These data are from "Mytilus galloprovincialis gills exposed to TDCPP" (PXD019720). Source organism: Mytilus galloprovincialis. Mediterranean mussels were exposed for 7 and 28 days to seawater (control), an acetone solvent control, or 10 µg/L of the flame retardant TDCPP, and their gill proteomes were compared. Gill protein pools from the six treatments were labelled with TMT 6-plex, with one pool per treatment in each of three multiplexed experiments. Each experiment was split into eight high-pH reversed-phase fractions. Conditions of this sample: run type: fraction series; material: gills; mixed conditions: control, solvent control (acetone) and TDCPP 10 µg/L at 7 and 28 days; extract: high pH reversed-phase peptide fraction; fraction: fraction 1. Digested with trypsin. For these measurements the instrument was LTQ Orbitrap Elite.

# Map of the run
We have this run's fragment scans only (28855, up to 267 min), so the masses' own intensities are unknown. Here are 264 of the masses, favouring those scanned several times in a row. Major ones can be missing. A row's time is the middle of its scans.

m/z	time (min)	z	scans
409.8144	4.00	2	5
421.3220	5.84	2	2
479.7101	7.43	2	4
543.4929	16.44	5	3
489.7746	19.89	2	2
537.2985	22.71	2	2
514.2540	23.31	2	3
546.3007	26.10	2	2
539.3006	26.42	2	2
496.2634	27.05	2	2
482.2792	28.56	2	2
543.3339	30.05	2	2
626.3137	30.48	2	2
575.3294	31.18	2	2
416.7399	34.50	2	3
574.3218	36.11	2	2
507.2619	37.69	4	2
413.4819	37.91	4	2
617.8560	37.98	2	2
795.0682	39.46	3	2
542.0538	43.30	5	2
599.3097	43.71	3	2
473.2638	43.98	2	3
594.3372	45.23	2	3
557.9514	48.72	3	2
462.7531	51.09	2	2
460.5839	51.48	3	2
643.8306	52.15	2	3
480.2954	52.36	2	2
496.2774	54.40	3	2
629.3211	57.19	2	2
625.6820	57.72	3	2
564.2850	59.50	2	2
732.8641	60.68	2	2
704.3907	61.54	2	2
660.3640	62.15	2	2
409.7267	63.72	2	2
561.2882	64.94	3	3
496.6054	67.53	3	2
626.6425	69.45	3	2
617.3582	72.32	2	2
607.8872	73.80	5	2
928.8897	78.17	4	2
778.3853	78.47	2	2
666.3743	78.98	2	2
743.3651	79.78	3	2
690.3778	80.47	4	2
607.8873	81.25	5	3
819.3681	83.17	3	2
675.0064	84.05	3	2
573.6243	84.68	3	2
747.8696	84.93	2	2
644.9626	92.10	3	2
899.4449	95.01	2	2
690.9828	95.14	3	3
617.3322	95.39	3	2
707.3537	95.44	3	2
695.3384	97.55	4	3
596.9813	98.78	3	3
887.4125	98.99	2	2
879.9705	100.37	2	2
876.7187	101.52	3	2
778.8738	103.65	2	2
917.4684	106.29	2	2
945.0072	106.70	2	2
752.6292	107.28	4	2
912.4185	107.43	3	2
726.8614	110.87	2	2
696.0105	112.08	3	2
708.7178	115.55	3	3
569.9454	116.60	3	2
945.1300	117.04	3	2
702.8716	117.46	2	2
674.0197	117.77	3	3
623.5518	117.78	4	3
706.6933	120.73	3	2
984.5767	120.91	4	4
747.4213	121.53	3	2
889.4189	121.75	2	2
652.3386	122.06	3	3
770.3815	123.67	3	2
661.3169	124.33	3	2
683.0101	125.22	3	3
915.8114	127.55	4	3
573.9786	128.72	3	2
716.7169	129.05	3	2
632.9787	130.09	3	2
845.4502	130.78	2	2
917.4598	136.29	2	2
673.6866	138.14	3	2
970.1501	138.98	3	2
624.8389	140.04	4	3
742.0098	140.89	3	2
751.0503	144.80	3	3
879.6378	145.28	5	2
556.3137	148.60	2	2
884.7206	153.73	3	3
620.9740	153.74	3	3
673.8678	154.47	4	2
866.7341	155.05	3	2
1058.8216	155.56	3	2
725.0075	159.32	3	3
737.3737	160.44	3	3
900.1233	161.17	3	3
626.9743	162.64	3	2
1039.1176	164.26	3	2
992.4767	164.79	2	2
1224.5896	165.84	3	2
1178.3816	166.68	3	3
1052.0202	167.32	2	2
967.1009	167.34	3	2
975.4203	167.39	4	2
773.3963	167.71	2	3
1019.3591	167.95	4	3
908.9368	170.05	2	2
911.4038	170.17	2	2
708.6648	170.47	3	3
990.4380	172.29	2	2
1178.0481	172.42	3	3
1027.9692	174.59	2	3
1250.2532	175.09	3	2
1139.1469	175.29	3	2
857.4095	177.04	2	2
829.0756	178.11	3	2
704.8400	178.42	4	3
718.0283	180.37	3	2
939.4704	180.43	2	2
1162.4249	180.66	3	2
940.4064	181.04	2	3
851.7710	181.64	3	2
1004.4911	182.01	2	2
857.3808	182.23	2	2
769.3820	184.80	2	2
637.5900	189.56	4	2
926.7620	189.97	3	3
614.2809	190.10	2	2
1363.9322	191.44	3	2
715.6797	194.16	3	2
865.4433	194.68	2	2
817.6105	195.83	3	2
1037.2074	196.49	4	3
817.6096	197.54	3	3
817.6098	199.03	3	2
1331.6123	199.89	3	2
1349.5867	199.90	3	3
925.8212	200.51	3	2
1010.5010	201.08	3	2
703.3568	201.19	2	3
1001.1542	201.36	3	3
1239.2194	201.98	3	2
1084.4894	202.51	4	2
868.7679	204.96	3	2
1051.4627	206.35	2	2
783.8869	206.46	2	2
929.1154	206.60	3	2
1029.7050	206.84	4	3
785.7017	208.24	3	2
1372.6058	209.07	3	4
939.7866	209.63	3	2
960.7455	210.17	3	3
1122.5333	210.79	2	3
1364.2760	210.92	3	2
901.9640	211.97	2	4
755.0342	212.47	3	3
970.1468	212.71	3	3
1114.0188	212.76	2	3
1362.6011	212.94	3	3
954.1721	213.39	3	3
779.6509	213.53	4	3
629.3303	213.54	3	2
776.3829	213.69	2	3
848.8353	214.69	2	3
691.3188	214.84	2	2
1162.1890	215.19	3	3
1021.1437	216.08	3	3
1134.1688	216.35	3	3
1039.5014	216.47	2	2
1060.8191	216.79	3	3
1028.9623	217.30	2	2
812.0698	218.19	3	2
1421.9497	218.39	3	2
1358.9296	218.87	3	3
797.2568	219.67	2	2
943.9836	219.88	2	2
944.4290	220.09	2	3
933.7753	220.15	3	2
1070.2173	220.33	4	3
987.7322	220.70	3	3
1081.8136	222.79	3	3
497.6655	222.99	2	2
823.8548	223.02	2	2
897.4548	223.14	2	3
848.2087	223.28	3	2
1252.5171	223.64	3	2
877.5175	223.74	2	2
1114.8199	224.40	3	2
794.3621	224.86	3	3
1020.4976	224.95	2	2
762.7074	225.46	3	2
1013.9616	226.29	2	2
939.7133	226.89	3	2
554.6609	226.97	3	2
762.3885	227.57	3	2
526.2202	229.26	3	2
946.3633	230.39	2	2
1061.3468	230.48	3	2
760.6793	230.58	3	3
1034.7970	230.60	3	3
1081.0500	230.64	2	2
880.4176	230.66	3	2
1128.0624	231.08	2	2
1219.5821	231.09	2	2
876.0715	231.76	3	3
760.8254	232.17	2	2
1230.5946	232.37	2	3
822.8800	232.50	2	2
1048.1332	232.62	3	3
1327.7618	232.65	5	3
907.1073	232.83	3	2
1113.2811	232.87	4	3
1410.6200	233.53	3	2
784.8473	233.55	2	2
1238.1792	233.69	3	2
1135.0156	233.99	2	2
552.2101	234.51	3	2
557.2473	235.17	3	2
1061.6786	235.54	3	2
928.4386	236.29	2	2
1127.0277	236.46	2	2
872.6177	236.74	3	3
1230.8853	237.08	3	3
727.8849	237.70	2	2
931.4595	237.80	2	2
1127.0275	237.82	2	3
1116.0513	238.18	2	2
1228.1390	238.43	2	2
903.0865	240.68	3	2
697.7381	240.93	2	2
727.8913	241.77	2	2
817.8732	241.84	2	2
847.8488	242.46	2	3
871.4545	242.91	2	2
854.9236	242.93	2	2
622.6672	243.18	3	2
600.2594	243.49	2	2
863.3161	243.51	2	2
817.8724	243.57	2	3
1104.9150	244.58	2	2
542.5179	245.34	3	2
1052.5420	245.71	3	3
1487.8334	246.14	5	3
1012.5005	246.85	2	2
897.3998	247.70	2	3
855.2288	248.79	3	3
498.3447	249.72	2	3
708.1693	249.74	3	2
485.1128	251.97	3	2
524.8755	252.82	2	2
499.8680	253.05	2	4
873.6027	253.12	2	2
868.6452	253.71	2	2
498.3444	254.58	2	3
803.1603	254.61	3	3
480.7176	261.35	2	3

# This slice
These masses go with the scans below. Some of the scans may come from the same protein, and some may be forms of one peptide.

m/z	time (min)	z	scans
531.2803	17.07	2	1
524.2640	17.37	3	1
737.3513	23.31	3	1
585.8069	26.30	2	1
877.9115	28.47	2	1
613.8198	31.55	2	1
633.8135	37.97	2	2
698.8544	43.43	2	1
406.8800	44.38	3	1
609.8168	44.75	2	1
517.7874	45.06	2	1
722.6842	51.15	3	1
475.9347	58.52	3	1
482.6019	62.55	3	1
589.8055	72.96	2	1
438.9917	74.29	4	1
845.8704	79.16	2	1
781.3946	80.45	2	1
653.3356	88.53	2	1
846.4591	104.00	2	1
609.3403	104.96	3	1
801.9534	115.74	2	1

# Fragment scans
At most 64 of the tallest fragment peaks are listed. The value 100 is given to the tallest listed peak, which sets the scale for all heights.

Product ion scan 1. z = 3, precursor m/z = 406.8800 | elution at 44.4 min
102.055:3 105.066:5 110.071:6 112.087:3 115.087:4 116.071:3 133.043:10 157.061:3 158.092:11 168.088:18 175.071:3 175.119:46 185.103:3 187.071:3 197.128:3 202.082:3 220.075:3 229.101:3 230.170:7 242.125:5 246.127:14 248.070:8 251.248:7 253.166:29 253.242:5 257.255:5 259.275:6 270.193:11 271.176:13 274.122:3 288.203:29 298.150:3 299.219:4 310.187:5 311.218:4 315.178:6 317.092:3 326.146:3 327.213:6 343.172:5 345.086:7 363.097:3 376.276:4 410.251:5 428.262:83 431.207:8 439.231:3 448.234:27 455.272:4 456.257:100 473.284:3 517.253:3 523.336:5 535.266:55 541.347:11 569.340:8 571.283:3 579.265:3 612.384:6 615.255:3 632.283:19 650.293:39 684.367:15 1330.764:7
Peak labels: 175.119 = y1 +R | 288.203 = y2 +L | 448.234 = y3 +C[+57.0215] | 535.266 = y4 +S | 650.293 = y5 +D | 270.193 = b2 +LR | 327.213 = b3 +G | 456.257 = b4 +E | 569.340 = b5 +I | 684.367 = b6 +D | 158.092 = y1-NH3 | 271.176 = y2-NH3 | 431.207 = y3-NH3 | 517.253 = y4-H2O | 632.283 = y5-H2O | 253.166 = b2-NH3 | 310.187 = b3-NH3 | 439.231 = b4-NH3 | 299.219 = a3 | 428.262 = a4 | 541.347 = a5 | 187.071 = internal GE | 220.075 = internal SC[+57.0215]-CO | 246.127 = internal C[+57.0215]L-CO | 248.070 = internal SC[+57.0215] | 274.122 = internal C[+57.0215]L | 343.172 = internal RGE | 345.086 = internal DSC[+57.0215]-H2O | 363.097 = internal DSC[+57.0215] | 102.055 = imm(E) | 112.087 = imm(R-NH3) | 133.043 = imm(C(cam))
Sequences that fit:
- LRGEIDSC[+57.0215]LR (prob. 99%)
From: Tektin (MGAL_10B037938, A0A8B6HQ37)

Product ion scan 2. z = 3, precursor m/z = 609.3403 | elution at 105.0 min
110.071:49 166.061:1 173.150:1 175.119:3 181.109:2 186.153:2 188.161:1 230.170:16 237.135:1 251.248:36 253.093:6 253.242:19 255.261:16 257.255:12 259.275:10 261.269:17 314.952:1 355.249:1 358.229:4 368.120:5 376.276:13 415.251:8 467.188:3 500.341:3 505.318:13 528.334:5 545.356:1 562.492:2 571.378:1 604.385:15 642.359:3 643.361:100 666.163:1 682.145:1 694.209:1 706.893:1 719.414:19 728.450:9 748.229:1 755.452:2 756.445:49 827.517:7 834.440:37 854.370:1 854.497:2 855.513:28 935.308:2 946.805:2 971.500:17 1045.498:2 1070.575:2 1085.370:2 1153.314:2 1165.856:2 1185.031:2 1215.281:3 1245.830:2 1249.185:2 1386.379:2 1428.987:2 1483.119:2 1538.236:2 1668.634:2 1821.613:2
Peak labels: 376.276 = y1 +K[+229.1629] | 505.318 = y2 +E | 604.385 = y3 +V | 719.414 = y4 +D | 834.440 = y5 +D | 971.500 = y6 +H | 1070.575 = y7 +V | 358.229 = b1 +[+229.1629]-Q | 415.251 = b2 +G | 528.334 = b3 +I | 643.361 = b4 +D | 756.445 = b5 +L | 855.513 = b6 +V | 500.341 = a3 | 728.450 = a5 | 827.517 = a6 | 237.135 = internal VH | 253.093 = internal HD | 368.120 = internal HDD | 467.188 = internal VHDD | 110.071 = imm(H) | 230.170 = cleaved tag
Sequences that fit:
- [+229.1629]-QGIDLVHDDVEK[+229.1629] (prob. 99%)
From: Tektin (MGAL_10B037938, A0A8B6HQ37)

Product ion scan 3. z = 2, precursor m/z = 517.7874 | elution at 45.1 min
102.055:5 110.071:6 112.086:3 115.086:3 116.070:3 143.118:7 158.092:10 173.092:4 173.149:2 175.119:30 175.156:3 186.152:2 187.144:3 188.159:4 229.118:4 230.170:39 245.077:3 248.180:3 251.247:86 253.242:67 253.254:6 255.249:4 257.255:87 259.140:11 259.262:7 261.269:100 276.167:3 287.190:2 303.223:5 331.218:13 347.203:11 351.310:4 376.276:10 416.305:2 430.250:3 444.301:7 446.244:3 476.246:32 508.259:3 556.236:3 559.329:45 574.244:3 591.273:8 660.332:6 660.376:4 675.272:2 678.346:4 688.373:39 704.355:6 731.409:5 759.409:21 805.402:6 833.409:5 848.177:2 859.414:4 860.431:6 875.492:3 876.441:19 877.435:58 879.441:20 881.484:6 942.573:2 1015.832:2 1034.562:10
Peak labels: 175.119 = y1 +R | 276.167 = y2 +T | 347.203 = y3 +A | 476.246 = y4 +E | 591.273 = y5 +D | 704.355 = y6 +I | 331.218 = b1 +[+229.1629]-T | 444.301 = b2 +I | 559.329 = b3 +D | 688.373 = b4 +E | 759.409 = b5 +A | 158.092 = y1-NH3 | 259.140 = y2-NH3 | 574.244 = y5-NH3 | 303.223 = a1 | 416.305 = a2 | 660.376 = a4 | 731.409 = a5 | 1034.562 = p | 102.055 = imm(E) | 112.086 = imm(R-NH3) | 230.170 = cleaved tag
Sequences that fit:
- [+229.1629]-TIDEATR (prob. 99%)
From: Retinol-binding protein 4 (MGAL_10B023796, A0A8B6BQI5)

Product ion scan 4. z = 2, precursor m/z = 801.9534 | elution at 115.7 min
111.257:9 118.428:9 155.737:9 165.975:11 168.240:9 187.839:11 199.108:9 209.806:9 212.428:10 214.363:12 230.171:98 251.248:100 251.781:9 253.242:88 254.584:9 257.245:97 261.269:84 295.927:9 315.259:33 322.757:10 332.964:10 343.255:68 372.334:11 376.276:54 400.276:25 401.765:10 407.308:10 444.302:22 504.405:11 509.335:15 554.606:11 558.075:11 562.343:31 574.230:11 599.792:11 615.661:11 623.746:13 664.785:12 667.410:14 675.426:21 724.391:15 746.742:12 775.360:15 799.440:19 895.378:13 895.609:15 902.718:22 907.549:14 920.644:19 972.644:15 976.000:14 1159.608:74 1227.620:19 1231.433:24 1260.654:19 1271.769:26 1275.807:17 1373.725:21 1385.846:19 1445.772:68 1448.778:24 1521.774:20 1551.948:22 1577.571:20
Peak labels: 376.276 = y1 +K[+229.1629] | 562.343 = y3 +AD | 675.426 = y4 +I | 1159.608 = y8 | 1260.654 = y9 +T | 343.255 = b1 +[+229.1629]-L | 444.302 = b2 +T | 799.440 = b5 +PEE | 315.259 = a1 | 230.171 = cleaved tag
Sequences that fit:
- [+229.1629]-LTPEEEIADK[+229.1629] (prob. 99%)
From: Translation initiation factor 3 subunit J (MGAL_10B060697, A0A8B6BXP6)

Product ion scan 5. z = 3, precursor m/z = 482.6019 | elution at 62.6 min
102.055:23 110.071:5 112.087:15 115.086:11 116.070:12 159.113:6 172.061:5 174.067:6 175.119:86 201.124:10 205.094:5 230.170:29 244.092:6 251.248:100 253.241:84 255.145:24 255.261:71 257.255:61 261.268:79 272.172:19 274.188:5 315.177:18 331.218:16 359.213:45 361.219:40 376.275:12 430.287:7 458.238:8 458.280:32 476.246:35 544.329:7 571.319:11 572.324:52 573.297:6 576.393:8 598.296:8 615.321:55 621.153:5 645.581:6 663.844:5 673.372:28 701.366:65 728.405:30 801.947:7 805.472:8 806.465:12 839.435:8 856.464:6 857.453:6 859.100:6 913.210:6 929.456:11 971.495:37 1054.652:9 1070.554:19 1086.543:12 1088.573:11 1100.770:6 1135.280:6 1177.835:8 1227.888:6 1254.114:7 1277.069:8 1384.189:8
Peak labels: 175.119 = y1 +R | 274.188 = y2 +V | 361.219 = y3 +S | 476.246 = y4 +D | 359.213 = b1 +[+229.1629]-E | 458.280 = b2 +V | 572.324 = b3 +N | 701.366 = b4 +E | 458.238 = y4-H2O | 615.321 = y5-NH3 | 728.405 = y6-NH3 | 856.464 = y7-H2O | 857.453 = y7-NH3 | 971.495 = y8-NH3 | 1070.554 = y9-NH3 | 331.218 = a1 | 430.287 = a2 | 544.329 = a3 | 673.372 = a4 | 244.092 = internal NE | 102.055 = imm(E) | 112.087 = imm(R-NH3) | 230.170 = cleaved tag
Sequences that fit:
- [+229.1629]-EVNEIRDSVR (prob. 99%)
From: Tektin (MGAL_10B037938, A0A8B6HQ37)

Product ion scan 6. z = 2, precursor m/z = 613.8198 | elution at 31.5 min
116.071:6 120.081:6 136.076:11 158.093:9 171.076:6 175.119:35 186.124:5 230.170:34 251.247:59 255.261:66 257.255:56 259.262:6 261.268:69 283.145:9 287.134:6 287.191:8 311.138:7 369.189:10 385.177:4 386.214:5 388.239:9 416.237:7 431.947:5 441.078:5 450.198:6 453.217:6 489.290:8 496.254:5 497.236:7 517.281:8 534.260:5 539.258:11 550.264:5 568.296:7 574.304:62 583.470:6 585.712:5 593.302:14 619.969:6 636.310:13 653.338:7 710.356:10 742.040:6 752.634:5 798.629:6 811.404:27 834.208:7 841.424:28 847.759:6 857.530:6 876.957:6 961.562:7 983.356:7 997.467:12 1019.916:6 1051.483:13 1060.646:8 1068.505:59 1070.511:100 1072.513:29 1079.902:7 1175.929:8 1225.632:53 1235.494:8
Peak labels: 175.119 = y1 +R | 386.214 = y4 +PGG | 653.338 = y7 +PP[+15.9949]G | 710.356 = y8 +G | 811.404 = y9 +T | 287.191 = b1 +[+229.1629]-G | 416.237 = b2 +E | 517.281 = b3 +T | 574.304 = b4 +G | 841.424 = b7 +PP[+15.9949]G | 158.093 = y1-NH3 | 369.189 = y4-NH3 | 539.258 = y6-NH3 | 636.310 = y7-NH3 | 388.239 = a2 | 489.290 = a3 | 230.170 = cleaved tag
Sequences that fit:
- [+229.1629]-GETGPP[+15.9949]GPGGR (prob. 75%)
From: Collagen, type I, alpha (MGAL_10B045976, A0A8B6F890), if the peptide is right

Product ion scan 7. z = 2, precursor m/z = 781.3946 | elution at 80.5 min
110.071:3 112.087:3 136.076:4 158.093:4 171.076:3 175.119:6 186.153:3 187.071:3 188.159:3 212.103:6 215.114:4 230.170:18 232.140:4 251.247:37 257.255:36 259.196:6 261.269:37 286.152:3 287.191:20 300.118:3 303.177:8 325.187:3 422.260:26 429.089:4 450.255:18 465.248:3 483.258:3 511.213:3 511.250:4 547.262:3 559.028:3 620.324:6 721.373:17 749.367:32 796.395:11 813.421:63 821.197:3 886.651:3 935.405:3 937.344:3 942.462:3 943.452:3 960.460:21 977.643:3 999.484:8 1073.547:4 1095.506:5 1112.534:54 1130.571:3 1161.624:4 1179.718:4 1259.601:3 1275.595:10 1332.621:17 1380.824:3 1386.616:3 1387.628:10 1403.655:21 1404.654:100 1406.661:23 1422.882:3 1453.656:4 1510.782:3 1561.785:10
Peak labels: 175.119 = y1 +R | 232.140 = y2 +G | 303.177 = y3 +A | 813.421 = y9 | 942.462 = y10 +E | 999.484 = y11 +G | 1112.534 = y12 +P[+15.9949] | 1275.595 = y13 +Y | 287.191 = b1 +[+229.1629]-G | 450.255 = b2 +Y | 620.324 = b4 +P[+15.9949]G | 749.367 = b5 +E | 960.460 = b8 +PGG | 1073.547 = b9 +L | 1130.571 = b10 +G | 1259.601 = b11 +E | 158.093 = y1-NH3 | 215.114 = y2-NH3 | 286.152 = y3-NH3 | 796.395 = y9-NH3 | 1095.506 = y12-NH3 | 259.196 = a1 | 422.260 = a2 | 721.373 = a5 | 1561.785 = p | 171.076 = internal P[+15.9949]G | 187.071 = internal GE | 212.103 = internal PGG | 300.118 = internal P[+15.9949]GE | 325.187 = internal PGGL | 511.213 = internal P[+15.9949]GEPGG | 511.250 = internal PGGLGE | 112.087 = imm(R-NH3) | 136.076 = imm(Y) | 230.170 = cleaved tag
Sequences that fit:
- [+229.1629]-GYP[+15.9949]GEPGGLGEAGR (prob. 90%)
From: Collagen, type I, alpha (MGAL_10B045976, A0A8B6F890)

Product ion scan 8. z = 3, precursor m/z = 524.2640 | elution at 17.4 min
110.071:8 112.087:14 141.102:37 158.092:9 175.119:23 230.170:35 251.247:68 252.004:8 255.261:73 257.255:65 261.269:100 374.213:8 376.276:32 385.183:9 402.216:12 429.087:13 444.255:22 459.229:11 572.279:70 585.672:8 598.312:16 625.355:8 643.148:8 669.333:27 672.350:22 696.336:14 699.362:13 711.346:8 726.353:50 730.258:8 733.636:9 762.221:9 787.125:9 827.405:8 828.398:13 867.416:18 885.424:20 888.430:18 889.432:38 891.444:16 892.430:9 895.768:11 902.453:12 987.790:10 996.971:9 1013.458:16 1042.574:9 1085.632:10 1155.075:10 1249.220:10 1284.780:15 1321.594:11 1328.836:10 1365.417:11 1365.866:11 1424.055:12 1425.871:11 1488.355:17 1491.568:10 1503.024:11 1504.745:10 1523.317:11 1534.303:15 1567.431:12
Peak labels: 175.119 = y1 +R | 459.229 = y5 | 572.279 = y6 +P[+15.9949] | 669.333 = y7 +P | 726.353 = y8 +G | 827.405 = y9 +T | 1013.458 = y11 +GE | 402.216 = b2 +[+229.1629]-GD | 902.453 = b7 | 158.092 = y1-NH3 | 385.183 = y4-NH3 | 598.312 = b4-NH3 | 828.398 = b6-NH3 | 885.424 = b7-NH3 | 112.087 = imm(R-NH3) | 230.170 = cleaved tag
Sequences that fit:
- [+229.1629]-GDRGETGPP[+15.9949]GP[+15.9949]GGR (prob. 75%)
From: Collagen, type I, alpha (MGAL_10B045976, A0A8B6F890), if the peptide is right

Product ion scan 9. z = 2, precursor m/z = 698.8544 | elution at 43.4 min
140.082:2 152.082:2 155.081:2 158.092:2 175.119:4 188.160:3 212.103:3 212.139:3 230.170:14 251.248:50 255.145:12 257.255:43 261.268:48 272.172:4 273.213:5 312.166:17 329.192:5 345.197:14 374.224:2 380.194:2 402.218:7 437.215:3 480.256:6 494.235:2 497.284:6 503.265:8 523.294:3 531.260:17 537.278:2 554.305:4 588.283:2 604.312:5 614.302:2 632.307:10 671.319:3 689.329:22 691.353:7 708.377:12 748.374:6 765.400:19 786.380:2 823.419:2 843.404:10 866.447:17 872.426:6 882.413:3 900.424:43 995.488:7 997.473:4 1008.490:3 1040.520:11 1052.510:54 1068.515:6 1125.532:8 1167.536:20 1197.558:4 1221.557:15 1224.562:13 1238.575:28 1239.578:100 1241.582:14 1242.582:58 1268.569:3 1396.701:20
Peak labels: 175.119 = y1 +R | 272.172 = y2 +P | 329.192 = y3 +G | 497.284 = y5 +PA | 554.305 = y6 +G | 708.377 = y8 +PG | 765.400 = y9 +G | 866.447 = y10 +T | 995.488 = y11 +E | 1052.510 = y12 +G | 345.197 = b1 +[+229.1629]-D | 402.218 = b2 +G | 531.260 = b3 +E | 632.307 = b4 +T | 689.329 = b5 +G | 786.380 = b6 +P | 843.404 = b7 +G | 900.424 = b8 +G | 997.473 = b9 +P | 1068.515 = b10 +A | 1125.532 = b11 +G | 158.092 = y1-NH3 | 255.145 = y2-NH3 | 312.166 = y3-NH3 | 480.256 = y5-NH3 | 537.278 = y6-NH3 | 691.353 = y8-NH3 | 748.374 = y9-NH3 | 614.302 = b4-H2O | 671.319 = b5-H2O | 882.413 = b8-H2O | 374.224 = a2 | 503.265 = a3 | 604.312 = a4 | 872.426 = a8 | 1040.520 = a10 | 1396.701 = p | 155.081 = internal GP | 212.103 = internal GPG | 380.194 = internal PGGPA | 437.215 = internal PGGPAG | 230.170 = cleaved tag
Sequences that fit:
- [+229.1629]-DGETGPGGPAGPR (prob. 99%)
From: Collagen, type I, alpha (MGAL_10B045976, A0A8B6F890)

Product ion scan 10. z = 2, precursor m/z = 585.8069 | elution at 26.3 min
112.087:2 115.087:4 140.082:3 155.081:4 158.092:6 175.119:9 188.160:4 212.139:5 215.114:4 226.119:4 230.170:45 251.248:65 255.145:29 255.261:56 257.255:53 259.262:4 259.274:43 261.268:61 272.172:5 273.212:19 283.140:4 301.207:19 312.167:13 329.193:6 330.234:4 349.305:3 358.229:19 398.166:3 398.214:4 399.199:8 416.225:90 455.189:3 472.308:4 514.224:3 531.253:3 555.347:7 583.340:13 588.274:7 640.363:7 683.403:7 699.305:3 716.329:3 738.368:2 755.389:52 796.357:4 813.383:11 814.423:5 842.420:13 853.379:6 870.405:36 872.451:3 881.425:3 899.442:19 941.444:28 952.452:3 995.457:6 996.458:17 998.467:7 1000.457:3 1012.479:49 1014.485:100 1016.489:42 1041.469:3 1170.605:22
Peak labels: 175.119 = y1 +R | 272.172 = y2 +P | 329.193 = y3 +G | 416.225 = y4 +S | 531.253 = y5 +D | 588.274 = y6 +G | 716.329 = y7 +Q | 813.383 = y8 +P | 870.405 = y9 +G | 301.207 = b1 +[+229.1629]-A | 358.229 = b2 +G | 583.340 = b4 +PQ | 640.363 = b5 +G | 755.389 = b6 +D | 842.420 = b7 +S | 899.442 = b8 +G | 158.092 = y1-NH3 | 255.145 = y2-NH3 | 312.167 = y3-NH3 | 398.214 = y4-H2O | 399.199 = y4-NH3 | 514.224 = y5-NH3 | 699.305 = y7-NH3 | 796.357 = y8-NH3 | 853.379 = y9-NH3 | 738.368 = b6-NH3 | 881.425 = b8-H2O | 273.212 = a1 | 330.234 = a2 | 555.347 = a4 | 814.423 = a7 | 1170.605 = p | 283.140 = internal GPQ | 398.166 = internal PQGD | 112.087 = imm(R-NH3) | 230.170 = cleaved tag
Sequences that fit:
- [+229.1629]-AGPQGDSGPR (prob. 99%)
From: Collagen, type I, alpha (MGAL_10B045976, A0A8B6F890)

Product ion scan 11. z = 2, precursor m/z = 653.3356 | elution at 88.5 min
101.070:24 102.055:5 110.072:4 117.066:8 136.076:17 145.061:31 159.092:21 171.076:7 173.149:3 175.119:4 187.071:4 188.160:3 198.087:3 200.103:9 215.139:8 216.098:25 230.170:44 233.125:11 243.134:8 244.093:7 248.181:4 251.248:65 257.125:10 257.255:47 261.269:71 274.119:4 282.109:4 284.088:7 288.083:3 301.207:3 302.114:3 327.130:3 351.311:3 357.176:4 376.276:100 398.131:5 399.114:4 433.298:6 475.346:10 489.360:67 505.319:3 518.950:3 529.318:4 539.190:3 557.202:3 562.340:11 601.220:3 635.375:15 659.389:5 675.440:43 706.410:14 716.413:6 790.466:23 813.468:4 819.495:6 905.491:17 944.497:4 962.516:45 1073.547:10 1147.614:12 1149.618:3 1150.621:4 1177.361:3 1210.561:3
Peak labels: 376.276 = y1 +K[+229.1629] | 489.360 = y2 +I | 675.440 = y3 +W | 790.466 = y4 +D | 905.491 = y5 +D | 962.516 = y6 +G | 145.061 = b2 +SG | 216.098 = b3 +A | 944.497 = y6-H2O | 1073.547 = y7-NH3 | 198.087 = b3-H2O | 327.130 = b4-NH3 | 117.066 = a2 | 200.103 = internal AQ | 257.125 = internal GAQ | 274.119 = internal DW-CO | 288.083 = internal GDD | 302.114 = internal DW | 101.070 = imm(Q) | 159.092 = imm(W) | 230.170 = cleaved tag
Sequences that fit:
- SGAQGDDWIK[+229.1629] (prob. 99%)
From: Metalloendopeptidase (MGAL_10B089820, A0A8B6E910)

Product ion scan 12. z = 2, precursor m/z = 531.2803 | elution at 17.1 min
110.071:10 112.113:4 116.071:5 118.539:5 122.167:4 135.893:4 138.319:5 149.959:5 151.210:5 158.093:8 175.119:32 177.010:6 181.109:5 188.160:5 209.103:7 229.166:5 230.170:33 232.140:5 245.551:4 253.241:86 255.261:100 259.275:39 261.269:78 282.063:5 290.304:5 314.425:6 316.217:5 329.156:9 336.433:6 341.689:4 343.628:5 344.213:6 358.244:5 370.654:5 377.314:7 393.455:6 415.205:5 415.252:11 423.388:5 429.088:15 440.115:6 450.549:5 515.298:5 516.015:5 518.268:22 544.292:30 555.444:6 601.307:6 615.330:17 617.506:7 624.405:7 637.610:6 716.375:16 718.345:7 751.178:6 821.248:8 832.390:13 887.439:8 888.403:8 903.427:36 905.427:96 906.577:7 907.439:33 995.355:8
Peak labels: 175.119 = y1 +R | 232.140 = y2 +G | 518.268 = y5 +ATN | 718.345 = y7 +AE | 344.213 = b1 +[+229.1629]-N | 415.252 = b2 +A | 544.292 = b3 +E | 615.330 = b4 +A | 716.375 = b5 +T | 887.439 = b7 +NG | 158.093 = y1-NH3 | 329.156 = y3-NH3 | 316.217 = a1 | 230.170 = cleaved tag
Sequences that fit:
- [+229.1629]-NAEATNGR (prob. 99%)
From: Uncharacterized protein (MGAL_10B057091, A0A8B6FCV1)

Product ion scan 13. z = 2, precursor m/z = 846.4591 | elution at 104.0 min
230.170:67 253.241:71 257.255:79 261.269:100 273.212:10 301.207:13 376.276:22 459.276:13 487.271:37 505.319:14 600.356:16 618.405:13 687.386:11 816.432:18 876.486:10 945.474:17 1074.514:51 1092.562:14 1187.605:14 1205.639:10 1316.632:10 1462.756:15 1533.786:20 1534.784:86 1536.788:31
Peak labels: 376.276 = y1 +K[+229.1629] | 505.319 = y2 +E | 618.405 = y3 +I | 876.486 = y5 +EE | 1092.562 = y7 +SE | 1205.639 = y8 +L | 301.207 = b1 +[+229.1629]-A | 487.271 = b3 +GE | 600.356 = b4 +L | 687.386 = b5 +S | 816.432 = b6 +E | 945.474 = b7 +E | 1074.514 = b8 +E | 1187.605 = b9 +I | 1316.632 = b10 +E | 273.212 = a1 | 459.276 = a3 | 230.170 = cleaved tag
Sequences that fit:
- [+229.1629]-AGELSEEEIEK[+229.1629] (prob. 99%)
From: Small ribosomal subunit protein uS13 (MGAL_10B015393, A0A8B6G0N3)

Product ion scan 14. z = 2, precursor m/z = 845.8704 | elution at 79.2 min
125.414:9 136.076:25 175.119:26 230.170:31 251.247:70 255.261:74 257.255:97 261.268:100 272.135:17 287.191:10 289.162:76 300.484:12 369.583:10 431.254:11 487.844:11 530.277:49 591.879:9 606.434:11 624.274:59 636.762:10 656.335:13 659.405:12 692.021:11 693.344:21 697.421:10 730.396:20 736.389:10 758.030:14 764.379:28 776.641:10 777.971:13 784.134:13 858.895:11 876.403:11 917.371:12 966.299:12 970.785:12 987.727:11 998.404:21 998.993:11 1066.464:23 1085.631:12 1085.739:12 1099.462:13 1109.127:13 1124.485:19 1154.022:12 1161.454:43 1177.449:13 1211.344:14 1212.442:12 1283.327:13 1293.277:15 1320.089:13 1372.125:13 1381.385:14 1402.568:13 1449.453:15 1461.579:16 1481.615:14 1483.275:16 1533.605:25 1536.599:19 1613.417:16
Peak labels: 175.119 = y1 +R | 289.162 = y2 +N | 624.274 = y5 +GYD | 998.404 = y9 | 1161.454 = y10 +Y | 287.191 = b1 +[+229.1629]-G | 530.277 = b3 +QD | 693.344 = b4 +Y | 764.379 = b5 +A | 1124.485 = b9 | 1402.568 = b11 +YD | 272.135 = y2-NH3 | 136.076 = imm(Y) | 230.170 = cleaved tag
Sequences that fit:
- [+229.1629]-GQDYAMGN[+0.9840]GYDNR (prob. 98%)
From: Uncharacterized protein (MGAL_10B057091, A0A8B6FCV1)

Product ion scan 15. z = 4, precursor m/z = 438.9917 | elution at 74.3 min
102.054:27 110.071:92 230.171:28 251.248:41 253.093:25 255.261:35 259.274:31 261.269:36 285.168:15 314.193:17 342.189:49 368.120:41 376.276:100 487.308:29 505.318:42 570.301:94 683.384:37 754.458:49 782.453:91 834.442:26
Compared with scan 2, the neutral mass is about 73.06 Da lighter. Shared peaks include that scan's y1, y2 and y5. Moved by the same mass: scan 2's b1 to 285.168 (b2 here), b2 to 342.189 (b3 here), b4 to 570.301 (b5 here), b5 to 683.384 (b6 here), b6 to 782.453 (b7 here).
Peak labels: 376.276 = y1 +K[+229.1629] | 505.318 = y2 +E | 834.442 = y5 +DDV | 285.168 = b2 +RQ | 342.189 = b3 +G | 570.301 = b5 +ID | 683.384 = b6 +L | 782.453 = b7 +V | 487.308 = y2-H2O | 314.193 = a3 | 754.458 = a7 | 253.093 = internal HD | 368.120 = internal HDD | 102.054 = imm(E) | 110.071 = imm(H) | 230.171 = cleaved tag
Sequences that fit:
- RQGIDLVHDDVEK[+229.1629] (prob. 99%)
From: Tektin (MGAL_10B037938, A0A8B6HQ37)

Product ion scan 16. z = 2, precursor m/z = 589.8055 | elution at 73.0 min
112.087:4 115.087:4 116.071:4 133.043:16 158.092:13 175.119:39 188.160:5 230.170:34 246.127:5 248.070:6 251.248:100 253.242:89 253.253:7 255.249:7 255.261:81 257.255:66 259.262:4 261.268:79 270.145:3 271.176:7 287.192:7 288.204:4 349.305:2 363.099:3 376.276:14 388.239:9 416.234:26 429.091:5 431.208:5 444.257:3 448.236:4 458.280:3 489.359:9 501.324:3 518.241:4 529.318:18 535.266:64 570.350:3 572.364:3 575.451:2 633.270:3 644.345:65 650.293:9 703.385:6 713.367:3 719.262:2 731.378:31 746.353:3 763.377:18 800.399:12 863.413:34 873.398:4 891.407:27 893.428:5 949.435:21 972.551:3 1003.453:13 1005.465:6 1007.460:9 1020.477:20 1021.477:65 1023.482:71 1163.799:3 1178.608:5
Relative to scan 1, the neutral mass is about 40.02 Da lighter. Shared peaks include scan 1's y1, y2, y3, y4 and y5. Moved by the same mass: that scan's b3 to 287.192 (b1 here), b4 to 416.234 (b2 here), b5 to 529.318 (b3 here), b6 to 644.345 (b4 here).
Peak labels: 175.119 = y1 +R | 288.204 = y2 +L | 448.236 = y3 +C[+57.0215] | 535.266 = y4 +S | 650.293 = y5 +D | 763.377 = y6 +I | 287.192 = b1 +[+229.1629]-G | 416.234 = b2 +E | 529.318 = b3 +I | 644.345 = b4 +D | 731.378 = b5 +S | 891.407 = b6 +C[+57.0215] | 158.092 = y1-NH3 | 271.176 = y2-NH3 | 431.208 = y3-NH3 | 518.241 = y4-NH3 | 633.270 = y5-NH3 | 746.353 = y6-NH3 | 713.367 = b5-H2O | 873.398 = b6-H2O | 388.239 = a2 | 501.324 = a3 | 703.385 = a5 | 863.413 = a6 | 1178.608 = p | 363.099 = internal DSC[+57.0215] | 112.087 = imm(R-NH3) | 133.043 = imm(C(cam)) | 230.170 = cleaved tag
Sequences that fit:
- [+229.1629]-GEIDSC[+57.0215]LR (prob. 99%)
From: Tektin (MGAL_10B037938, A0A8B6HQ37)

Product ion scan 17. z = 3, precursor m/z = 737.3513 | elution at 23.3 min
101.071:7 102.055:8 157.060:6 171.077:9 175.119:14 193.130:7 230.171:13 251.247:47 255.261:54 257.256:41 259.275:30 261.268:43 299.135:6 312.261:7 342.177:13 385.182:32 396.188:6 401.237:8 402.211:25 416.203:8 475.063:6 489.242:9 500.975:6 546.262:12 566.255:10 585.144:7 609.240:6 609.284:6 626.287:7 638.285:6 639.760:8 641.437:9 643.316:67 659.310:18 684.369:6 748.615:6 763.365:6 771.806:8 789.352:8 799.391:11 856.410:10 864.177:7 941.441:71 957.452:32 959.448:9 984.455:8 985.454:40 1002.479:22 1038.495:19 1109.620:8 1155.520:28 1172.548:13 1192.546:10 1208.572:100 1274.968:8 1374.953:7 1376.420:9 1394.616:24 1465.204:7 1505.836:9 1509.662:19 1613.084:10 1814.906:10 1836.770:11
Peak labels: 175.119 = y1 +R | 402.211 = y4 +P[+15.9949]GG | 489.242 = y5 +S | 546.262 = y6 +G | 643.316 = y7 +P | 941.441 = y10 +P[+15.9949]GQ | 1038.495 = y11 +P | 1208.572 = y13 +P[+15.9949]G | 1394.616 = y15 +GE | 1509.662 = y16 +D | 401.237 = b2 +[+229.1629]-GN | 1002.479 = b8 | 1172.548 = b10 +P[+15.9949]G | 385.182 = y4-NH3 | 626.287 = y7-NH3 | 684.369 = b5-NH3 | 799.391 = b6-NH3 | 856.410 = b7-NH3 | 984.455 = b8-H2O | 985.454 = b8-NH3 | 1155.520 = b10-NH3 | 171.077 = internal P[+15.9949]G | 299.135 = internal P[+15.9949]GQ | 396.188 = internal PP[+15.9949]GQ | 566.255 = internal P[+15.9949]GPP[+15.9949]GQ | 101.071 = imm(Q) | 102.055 = imm(E) | 230.171 = cleaved tag
Sequences that fit:
- [+229.1629]-GNSGRDGEP[+15.9949]GPP[+15.9949]GQPGSP[+15.9949]GGR (prob. 70%)
From: Collagen, type I, alpha (MGAL_10B045976, A0A8B6F890), if the peptide is right

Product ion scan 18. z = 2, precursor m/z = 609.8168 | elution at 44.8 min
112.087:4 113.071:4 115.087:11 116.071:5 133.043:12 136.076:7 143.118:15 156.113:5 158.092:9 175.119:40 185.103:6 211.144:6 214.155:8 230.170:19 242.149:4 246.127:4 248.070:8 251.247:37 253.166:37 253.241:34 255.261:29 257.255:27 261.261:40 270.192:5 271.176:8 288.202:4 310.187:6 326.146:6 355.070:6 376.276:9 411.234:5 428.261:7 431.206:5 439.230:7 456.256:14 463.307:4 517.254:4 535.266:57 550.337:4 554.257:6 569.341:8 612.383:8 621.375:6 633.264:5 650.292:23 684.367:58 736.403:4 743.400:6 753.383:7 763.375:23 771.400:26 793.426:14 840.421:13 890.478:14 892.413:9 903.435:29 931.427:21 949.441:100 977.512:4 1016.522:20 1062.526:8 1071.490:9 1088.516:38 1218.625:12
Same neutral mass as scan 1, at another charge and at about the same time. The peaks in common include scan 1's b2, b4, b5, b6, y1, y2, y4 and y5.
Peak labels: 175.119 = y1 +R | 288.202 = y2 +L | 535.266 = y4 +SC[+57.0215] | 650.292 = y5 +D | 763.375 = y6 +I | 892.413 = y7 +E | 949.441 = y8 +G | 270.192 = b2 +LR | 456.256 = b4 +GE | 569.341 = b5 +I | 684.367 = b6 +D | 771.400 = b7 +S | 931.427 = b8 +C[+57.0215] | 158.092 = y1-NH3 | 271.176 = y2-NH3 | 431.206 = y3-NH3 | 517.254 = y4-H2O | 633.264 = y5-NH3 | 1088.516 = y9-NH3 | 253.166 = b2-NH3 | 310.187 = b3-NH3 | 439.230 = b4-NH3 | 753.383 = b7-H2O | 428.261 = a4 | 743.400 = a7 | 903.435 = a8 | 1218.625 = p | 248.070 = internal SC[+57.0215] | 112.087 = imm(R-NH3) | 133.043 = imm(C(cam))
Sequences that fit:
- LRGEIDSC[+57.0215]LR (prob. 99%)
From: Tektin (MGAL_10B037938, A0A8B6HQ37)

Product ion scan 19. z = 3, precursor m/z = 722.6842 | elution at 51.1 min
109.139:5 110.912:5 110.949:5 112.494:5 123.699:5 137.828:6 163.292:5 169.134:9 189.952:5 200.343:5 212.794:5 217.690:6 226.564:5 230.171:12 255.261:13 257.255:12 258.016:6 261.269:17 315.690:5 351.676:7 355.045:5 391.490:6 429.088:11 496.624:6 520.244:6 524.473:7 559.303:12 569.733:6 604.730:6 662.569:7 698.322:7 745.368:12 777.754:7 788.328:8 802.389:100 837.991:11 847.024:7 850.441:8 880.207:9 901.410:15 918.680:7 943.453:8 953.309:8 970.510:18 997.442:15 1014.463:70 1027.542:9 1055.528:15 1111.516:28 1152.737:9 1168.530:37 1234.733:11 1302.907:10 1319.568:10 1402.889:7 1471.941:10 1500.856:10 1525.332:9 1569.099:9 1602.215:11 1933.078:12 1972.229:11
Peak labels: 901.410 = y9 | 1014.463 = y10 +P[+15.9949] | 1111.516 = y11 +P | 1168.530 = y12 +G | 559.303 = b4 | 745.368 = b6 +EG | 802.389 = b7 +G | 1055.528 = b10 +PVG | 997.442 = y10-NH3 | 1027.542 = a10 | 230.171 = cleaved tag
Sequences that fit:
- [+229.1629]-GSQGEGGPVGPP[+15.9949]GNSGPQGER (prob. 40%)
From: Collagen, type I, alpha (MGAL_10B045976, A0A8B6F890), if the peptide is right

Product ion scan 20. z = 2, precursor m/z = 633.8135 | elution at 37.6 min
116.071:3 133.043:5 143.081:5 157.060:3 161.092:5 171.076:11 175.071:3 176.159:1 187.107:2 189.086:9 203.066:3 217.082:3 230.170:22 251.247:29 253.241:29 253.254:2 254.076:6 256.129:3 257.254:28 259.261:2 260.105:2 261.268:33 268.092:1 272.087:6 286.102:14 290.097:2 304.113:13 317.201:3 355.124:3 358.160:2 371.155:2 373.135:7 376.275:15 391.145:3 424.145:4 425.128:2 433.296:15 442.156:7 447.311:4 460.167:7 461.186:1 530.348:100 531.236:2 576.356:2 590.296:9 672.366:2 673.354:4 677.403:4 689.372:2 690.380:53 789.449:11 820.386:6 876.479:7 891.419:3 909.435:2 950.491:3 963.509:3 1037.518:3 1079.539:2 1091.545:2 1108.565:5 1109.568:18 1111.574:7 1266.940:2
Peak labels: 376.275 = y1 +K[+229.1629] | 433.296 = y2 +G | 530.348 = y3 +P | 690.380 = y4 +C[+57.0215] | 789.449 = y5 +V | 876.479 = y6 +S | 963.509 = y7 +S | 590.296 = y9++ +TD | 189.086 = b2 +ST | 304.113 = b3 +D | 391.145 = b4 +S | 672.366 = y4-H2O | 673.354 = y4-NH3 | 171.076 = b2-H2O | 286.102 = b3-H2O | 373.135 = b4-H2O | 460.167 = b5-H2O | 161.092 = a2 | 157.060 = internal SS-H2O | 175.071 = internal SS | 187.107 = internal SV | 203.066 = internal DS | 217.082 = internal TD | 260.105 = internal VC[+57.0215] | 272.087 = internal DSS-H2O | 290.097 = internal DSS | 133.043 = imm(C(cam)) | 230.170 = cleaved tag
Sequences that fit:
- STDSSVC[+57.0215]PGK[+229.1629] (prob. 99%)
From: SUEL-type lectin domain-containing protein (MGAL_10B065918, A0A8B6CG91)

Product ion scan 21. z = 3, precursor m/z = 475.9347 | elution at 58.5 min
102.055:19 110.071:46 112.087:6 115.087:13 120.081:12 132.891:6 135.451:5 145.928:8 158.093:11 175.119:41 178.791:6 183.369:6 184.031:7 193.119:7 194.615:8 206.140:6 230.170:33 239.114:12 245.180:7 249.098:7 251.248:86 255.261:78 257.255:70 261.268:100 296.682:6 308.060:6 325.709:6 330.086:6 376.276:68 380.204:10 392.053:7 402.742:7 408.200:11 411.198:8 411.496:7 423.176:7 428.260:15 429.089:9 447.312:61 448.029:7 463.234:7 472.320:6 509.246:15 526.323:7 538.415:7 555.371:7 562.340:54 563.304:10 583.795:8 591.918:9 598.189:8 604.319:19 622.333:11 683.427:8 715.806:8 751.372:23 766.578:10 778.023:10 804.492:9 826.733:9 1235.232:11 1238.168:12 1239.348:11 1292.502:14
Peak labels: 376.276 = y1 +K[+229.1629] | 447.312 = y2 +A | 562.340 = y3 +D | 402.742 = y5++ +EI | 408.200 = b4 | 509.246 = b5 +T | 622.333 = b6 +L | 751.372 = b7 +E | 604.319 = b6-H2O | 115.087 = a2 | 380.204 = a4 | 102.055 = imm(E) | 110.071 = imm(H) | 230.170 = cleaved tag
Sequences that fit:
- AAQHTLEIDAK[+229.1629] (prob. 99%)
From: Tektin (MGAL_10B037938, A0A8B6HQ37)

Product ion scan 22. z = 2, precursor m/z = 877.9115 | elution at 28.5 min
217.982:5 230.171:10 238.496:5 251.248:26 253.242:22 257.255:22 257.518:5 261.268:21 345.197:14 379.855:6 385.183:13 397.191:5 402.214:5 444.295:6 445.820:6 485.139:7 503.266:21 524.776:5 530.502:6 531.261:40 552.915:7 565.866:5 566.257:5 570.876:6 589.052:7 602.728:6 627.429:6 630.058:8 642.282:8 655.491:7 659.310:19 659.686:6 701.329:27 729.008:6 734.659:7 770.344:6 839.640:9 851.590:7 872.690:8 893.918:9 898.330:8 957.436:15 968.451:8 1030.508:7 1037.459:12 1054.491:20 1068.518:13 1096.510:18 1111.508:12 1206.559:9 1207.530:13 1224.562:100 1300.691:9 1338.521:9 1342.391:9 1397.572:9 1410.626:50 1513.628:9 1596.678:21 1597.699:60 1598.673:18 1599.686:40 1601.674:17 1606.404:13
Peak labels: 659.310 = y7 | 957.436 = y10 +P[+15.9949]GQ | 1054.491 = y11 +P | 1111.508 = y12 +G | 1224.562 = y13 +P[+15.9949] | 1410.626 = y15 +GE | 345.197 = b1 +[+229.1629]-D | 402.214 = b2 +G | 531.261 = b3 +E | 701.329 = b5 +P[+15.9949]G | 968.451 = b8 +PP[+15.9949]G | 1096.510 = b9 +Q | 385.183 = y4-NH3 | 642.282 = y7-NH3 | 770.344 = y8-NH3 | 1037.459 = y11-NH3 | 1206.559 = y13-H2O | 1207.530 = y13-NH3 | 503.266 = a3 | 1068.518 = a9 | 566.257 = internal P[+15.9949]GPP[+15.9949]GQ | 230.171 = cleaved tag
Sequences that fit:
- [+229.1629]-DGEP[+15.9949]GPP[+15.9949]GQP[+15.9949]GSP[+15.9949]GGR (prob. 75%)
From: Collagen, type I, alpha (MGAL_10B045976, A0A8B6F890), if the peptide is right

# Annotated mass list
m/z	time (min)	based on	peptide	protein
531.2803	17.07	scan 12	[+229.1629]-NAEATNGR	Uncharacterized protein (A0A8B6FCV1)
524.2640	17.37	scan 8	[+229.1629]-GDRGETGPP[+15.9949]GP[+15.9949]GGR (uncertain)	Collagen, type I, alpha (A0A8B6F890), if the peptide is right
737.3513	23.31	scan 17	[+229.1629]-GNSGRDGEP[+15.9949]GPP[+15.9949]GQPGSP[+15.9949]GGR (uncertain)	Collagen, type I, alpha (A0A8B6F890), if the peptide is right
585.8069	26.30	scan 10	[+229.1629]-AGPQGDSGPR	Collagen, type I, alpha (A0A8B6F890)
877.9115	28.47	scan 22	[+229.1629]-DGEP[+15.9949]GPP[+15.9949]GQP[+15.9949]GSP[+15.9949]GGR (uncertain)	Collagen, type I, alpha (A0A8B6F890), if the peptide is right
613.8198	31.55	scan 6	[+229.1629]-GETGPP[+15.9949]GPGGR (uncertain)	Collagen, type I, alpha (A0A8B6F890), if the peptide is right
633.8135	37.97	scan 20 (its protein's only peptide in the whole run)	STDSSVC[+57.0215]PGK[+229.1629]	SUEL-type lectin domain-containing protein (A0A8B6CG91) (rests on one peptide)
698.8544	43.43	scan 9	[+229.1629]-DGETGPGGPAGPR	Collagen, type I, alpha (A0A8B6F890)
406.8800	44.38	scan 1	LRGEIDSC[+57.0215]LR	Tektin (A0A8B6HQ37)
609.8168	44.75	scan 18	LRGEIDSC[+57.0215]LR	Tektin (A0A8B6HQ37)
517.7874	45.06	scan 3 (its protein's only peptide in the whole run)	[+229.1629]-TIDEATR	Retinol-binding protein 4 (A0A8B6BQI5) (rests on one peptide)
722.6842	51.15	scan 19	[+229.1629]-GSQGEGGPVGPP[+15.9949]GNSGPQGER (only a guess)	Collagen, type I, alpha (A0A8B6F890), if the peptide is right
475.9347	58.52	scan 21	AAQHTLEIDAK[+229.1629]	Tektin (A0A8B6HQ37)
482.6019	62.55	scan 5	[+229.1629]-EVNEIRDSVR	Tektin (A0A8B6HQ37)
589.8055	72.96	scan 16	[+229.1629]-GEIDSC[+57.0215]LR	Tektin (A0A8B6HQ37)
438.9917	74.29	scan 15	RQGIDLVHDDVEK[+229.1629]	Tektin (A0A8B6HQ37)
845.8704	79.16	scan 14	[+229.1629]-GQDYAMGN[+0.9840]GYDNR	Uncharacterized protein (A0A8B6FCV1)
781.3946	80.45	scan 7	[+229.1629]-GYP[+15.9949]GEPGGLGEAGR	Collagen, type I, alpha (A0A8B6F890)
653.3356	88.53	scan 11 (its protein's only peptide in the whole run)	SGAQGDDWIK[+229.1629]	Metalloendopeptidase (A0A8B6E910) (rests on one peptide)
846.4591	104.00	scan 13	[+229.1629]-AGELSEEEIEK[+229.1629]	Small ribosomal subunit protein uS13 (A0A8B6G0N3)
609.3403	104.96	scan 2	[+229.1629]-QGIDLVHDDVEK[+229.1629]	Tektin (A0A8B6HQ37)
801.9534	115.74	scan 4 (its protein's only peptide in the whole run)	[+229.1629]-LTPEEEIADK[+229.1629]	Translation initiation factor 3 subunit J (A0A8B6BXP6) (rests on one peptide)

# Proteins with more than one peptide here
- Scans 1, 2, 5, 15, 16, 18 and 21: 6 peptides of Tektin (MGAL_10B037938, A0A8B6HQ37). These scans cover residues 199-211, 243-253, 315-324 and 417-426 of its 489 residues.
- Scans 7, 9 and 10: 3 peptides of Collagen, type I, alpha (MGAL_10B045976, A0A8B6F890). These scans cover residues 6-18 and 244-267 of its 856 residues. Scans 6, 8, 17, 19 and 22 may belong here too.
- Scans 12 and 14: 2 peptides of Uncharacterized protein (MGAL_10B057091, A0A8B6FCV1). These scans cover residues 52-59 and 260-272 of its 327 residues.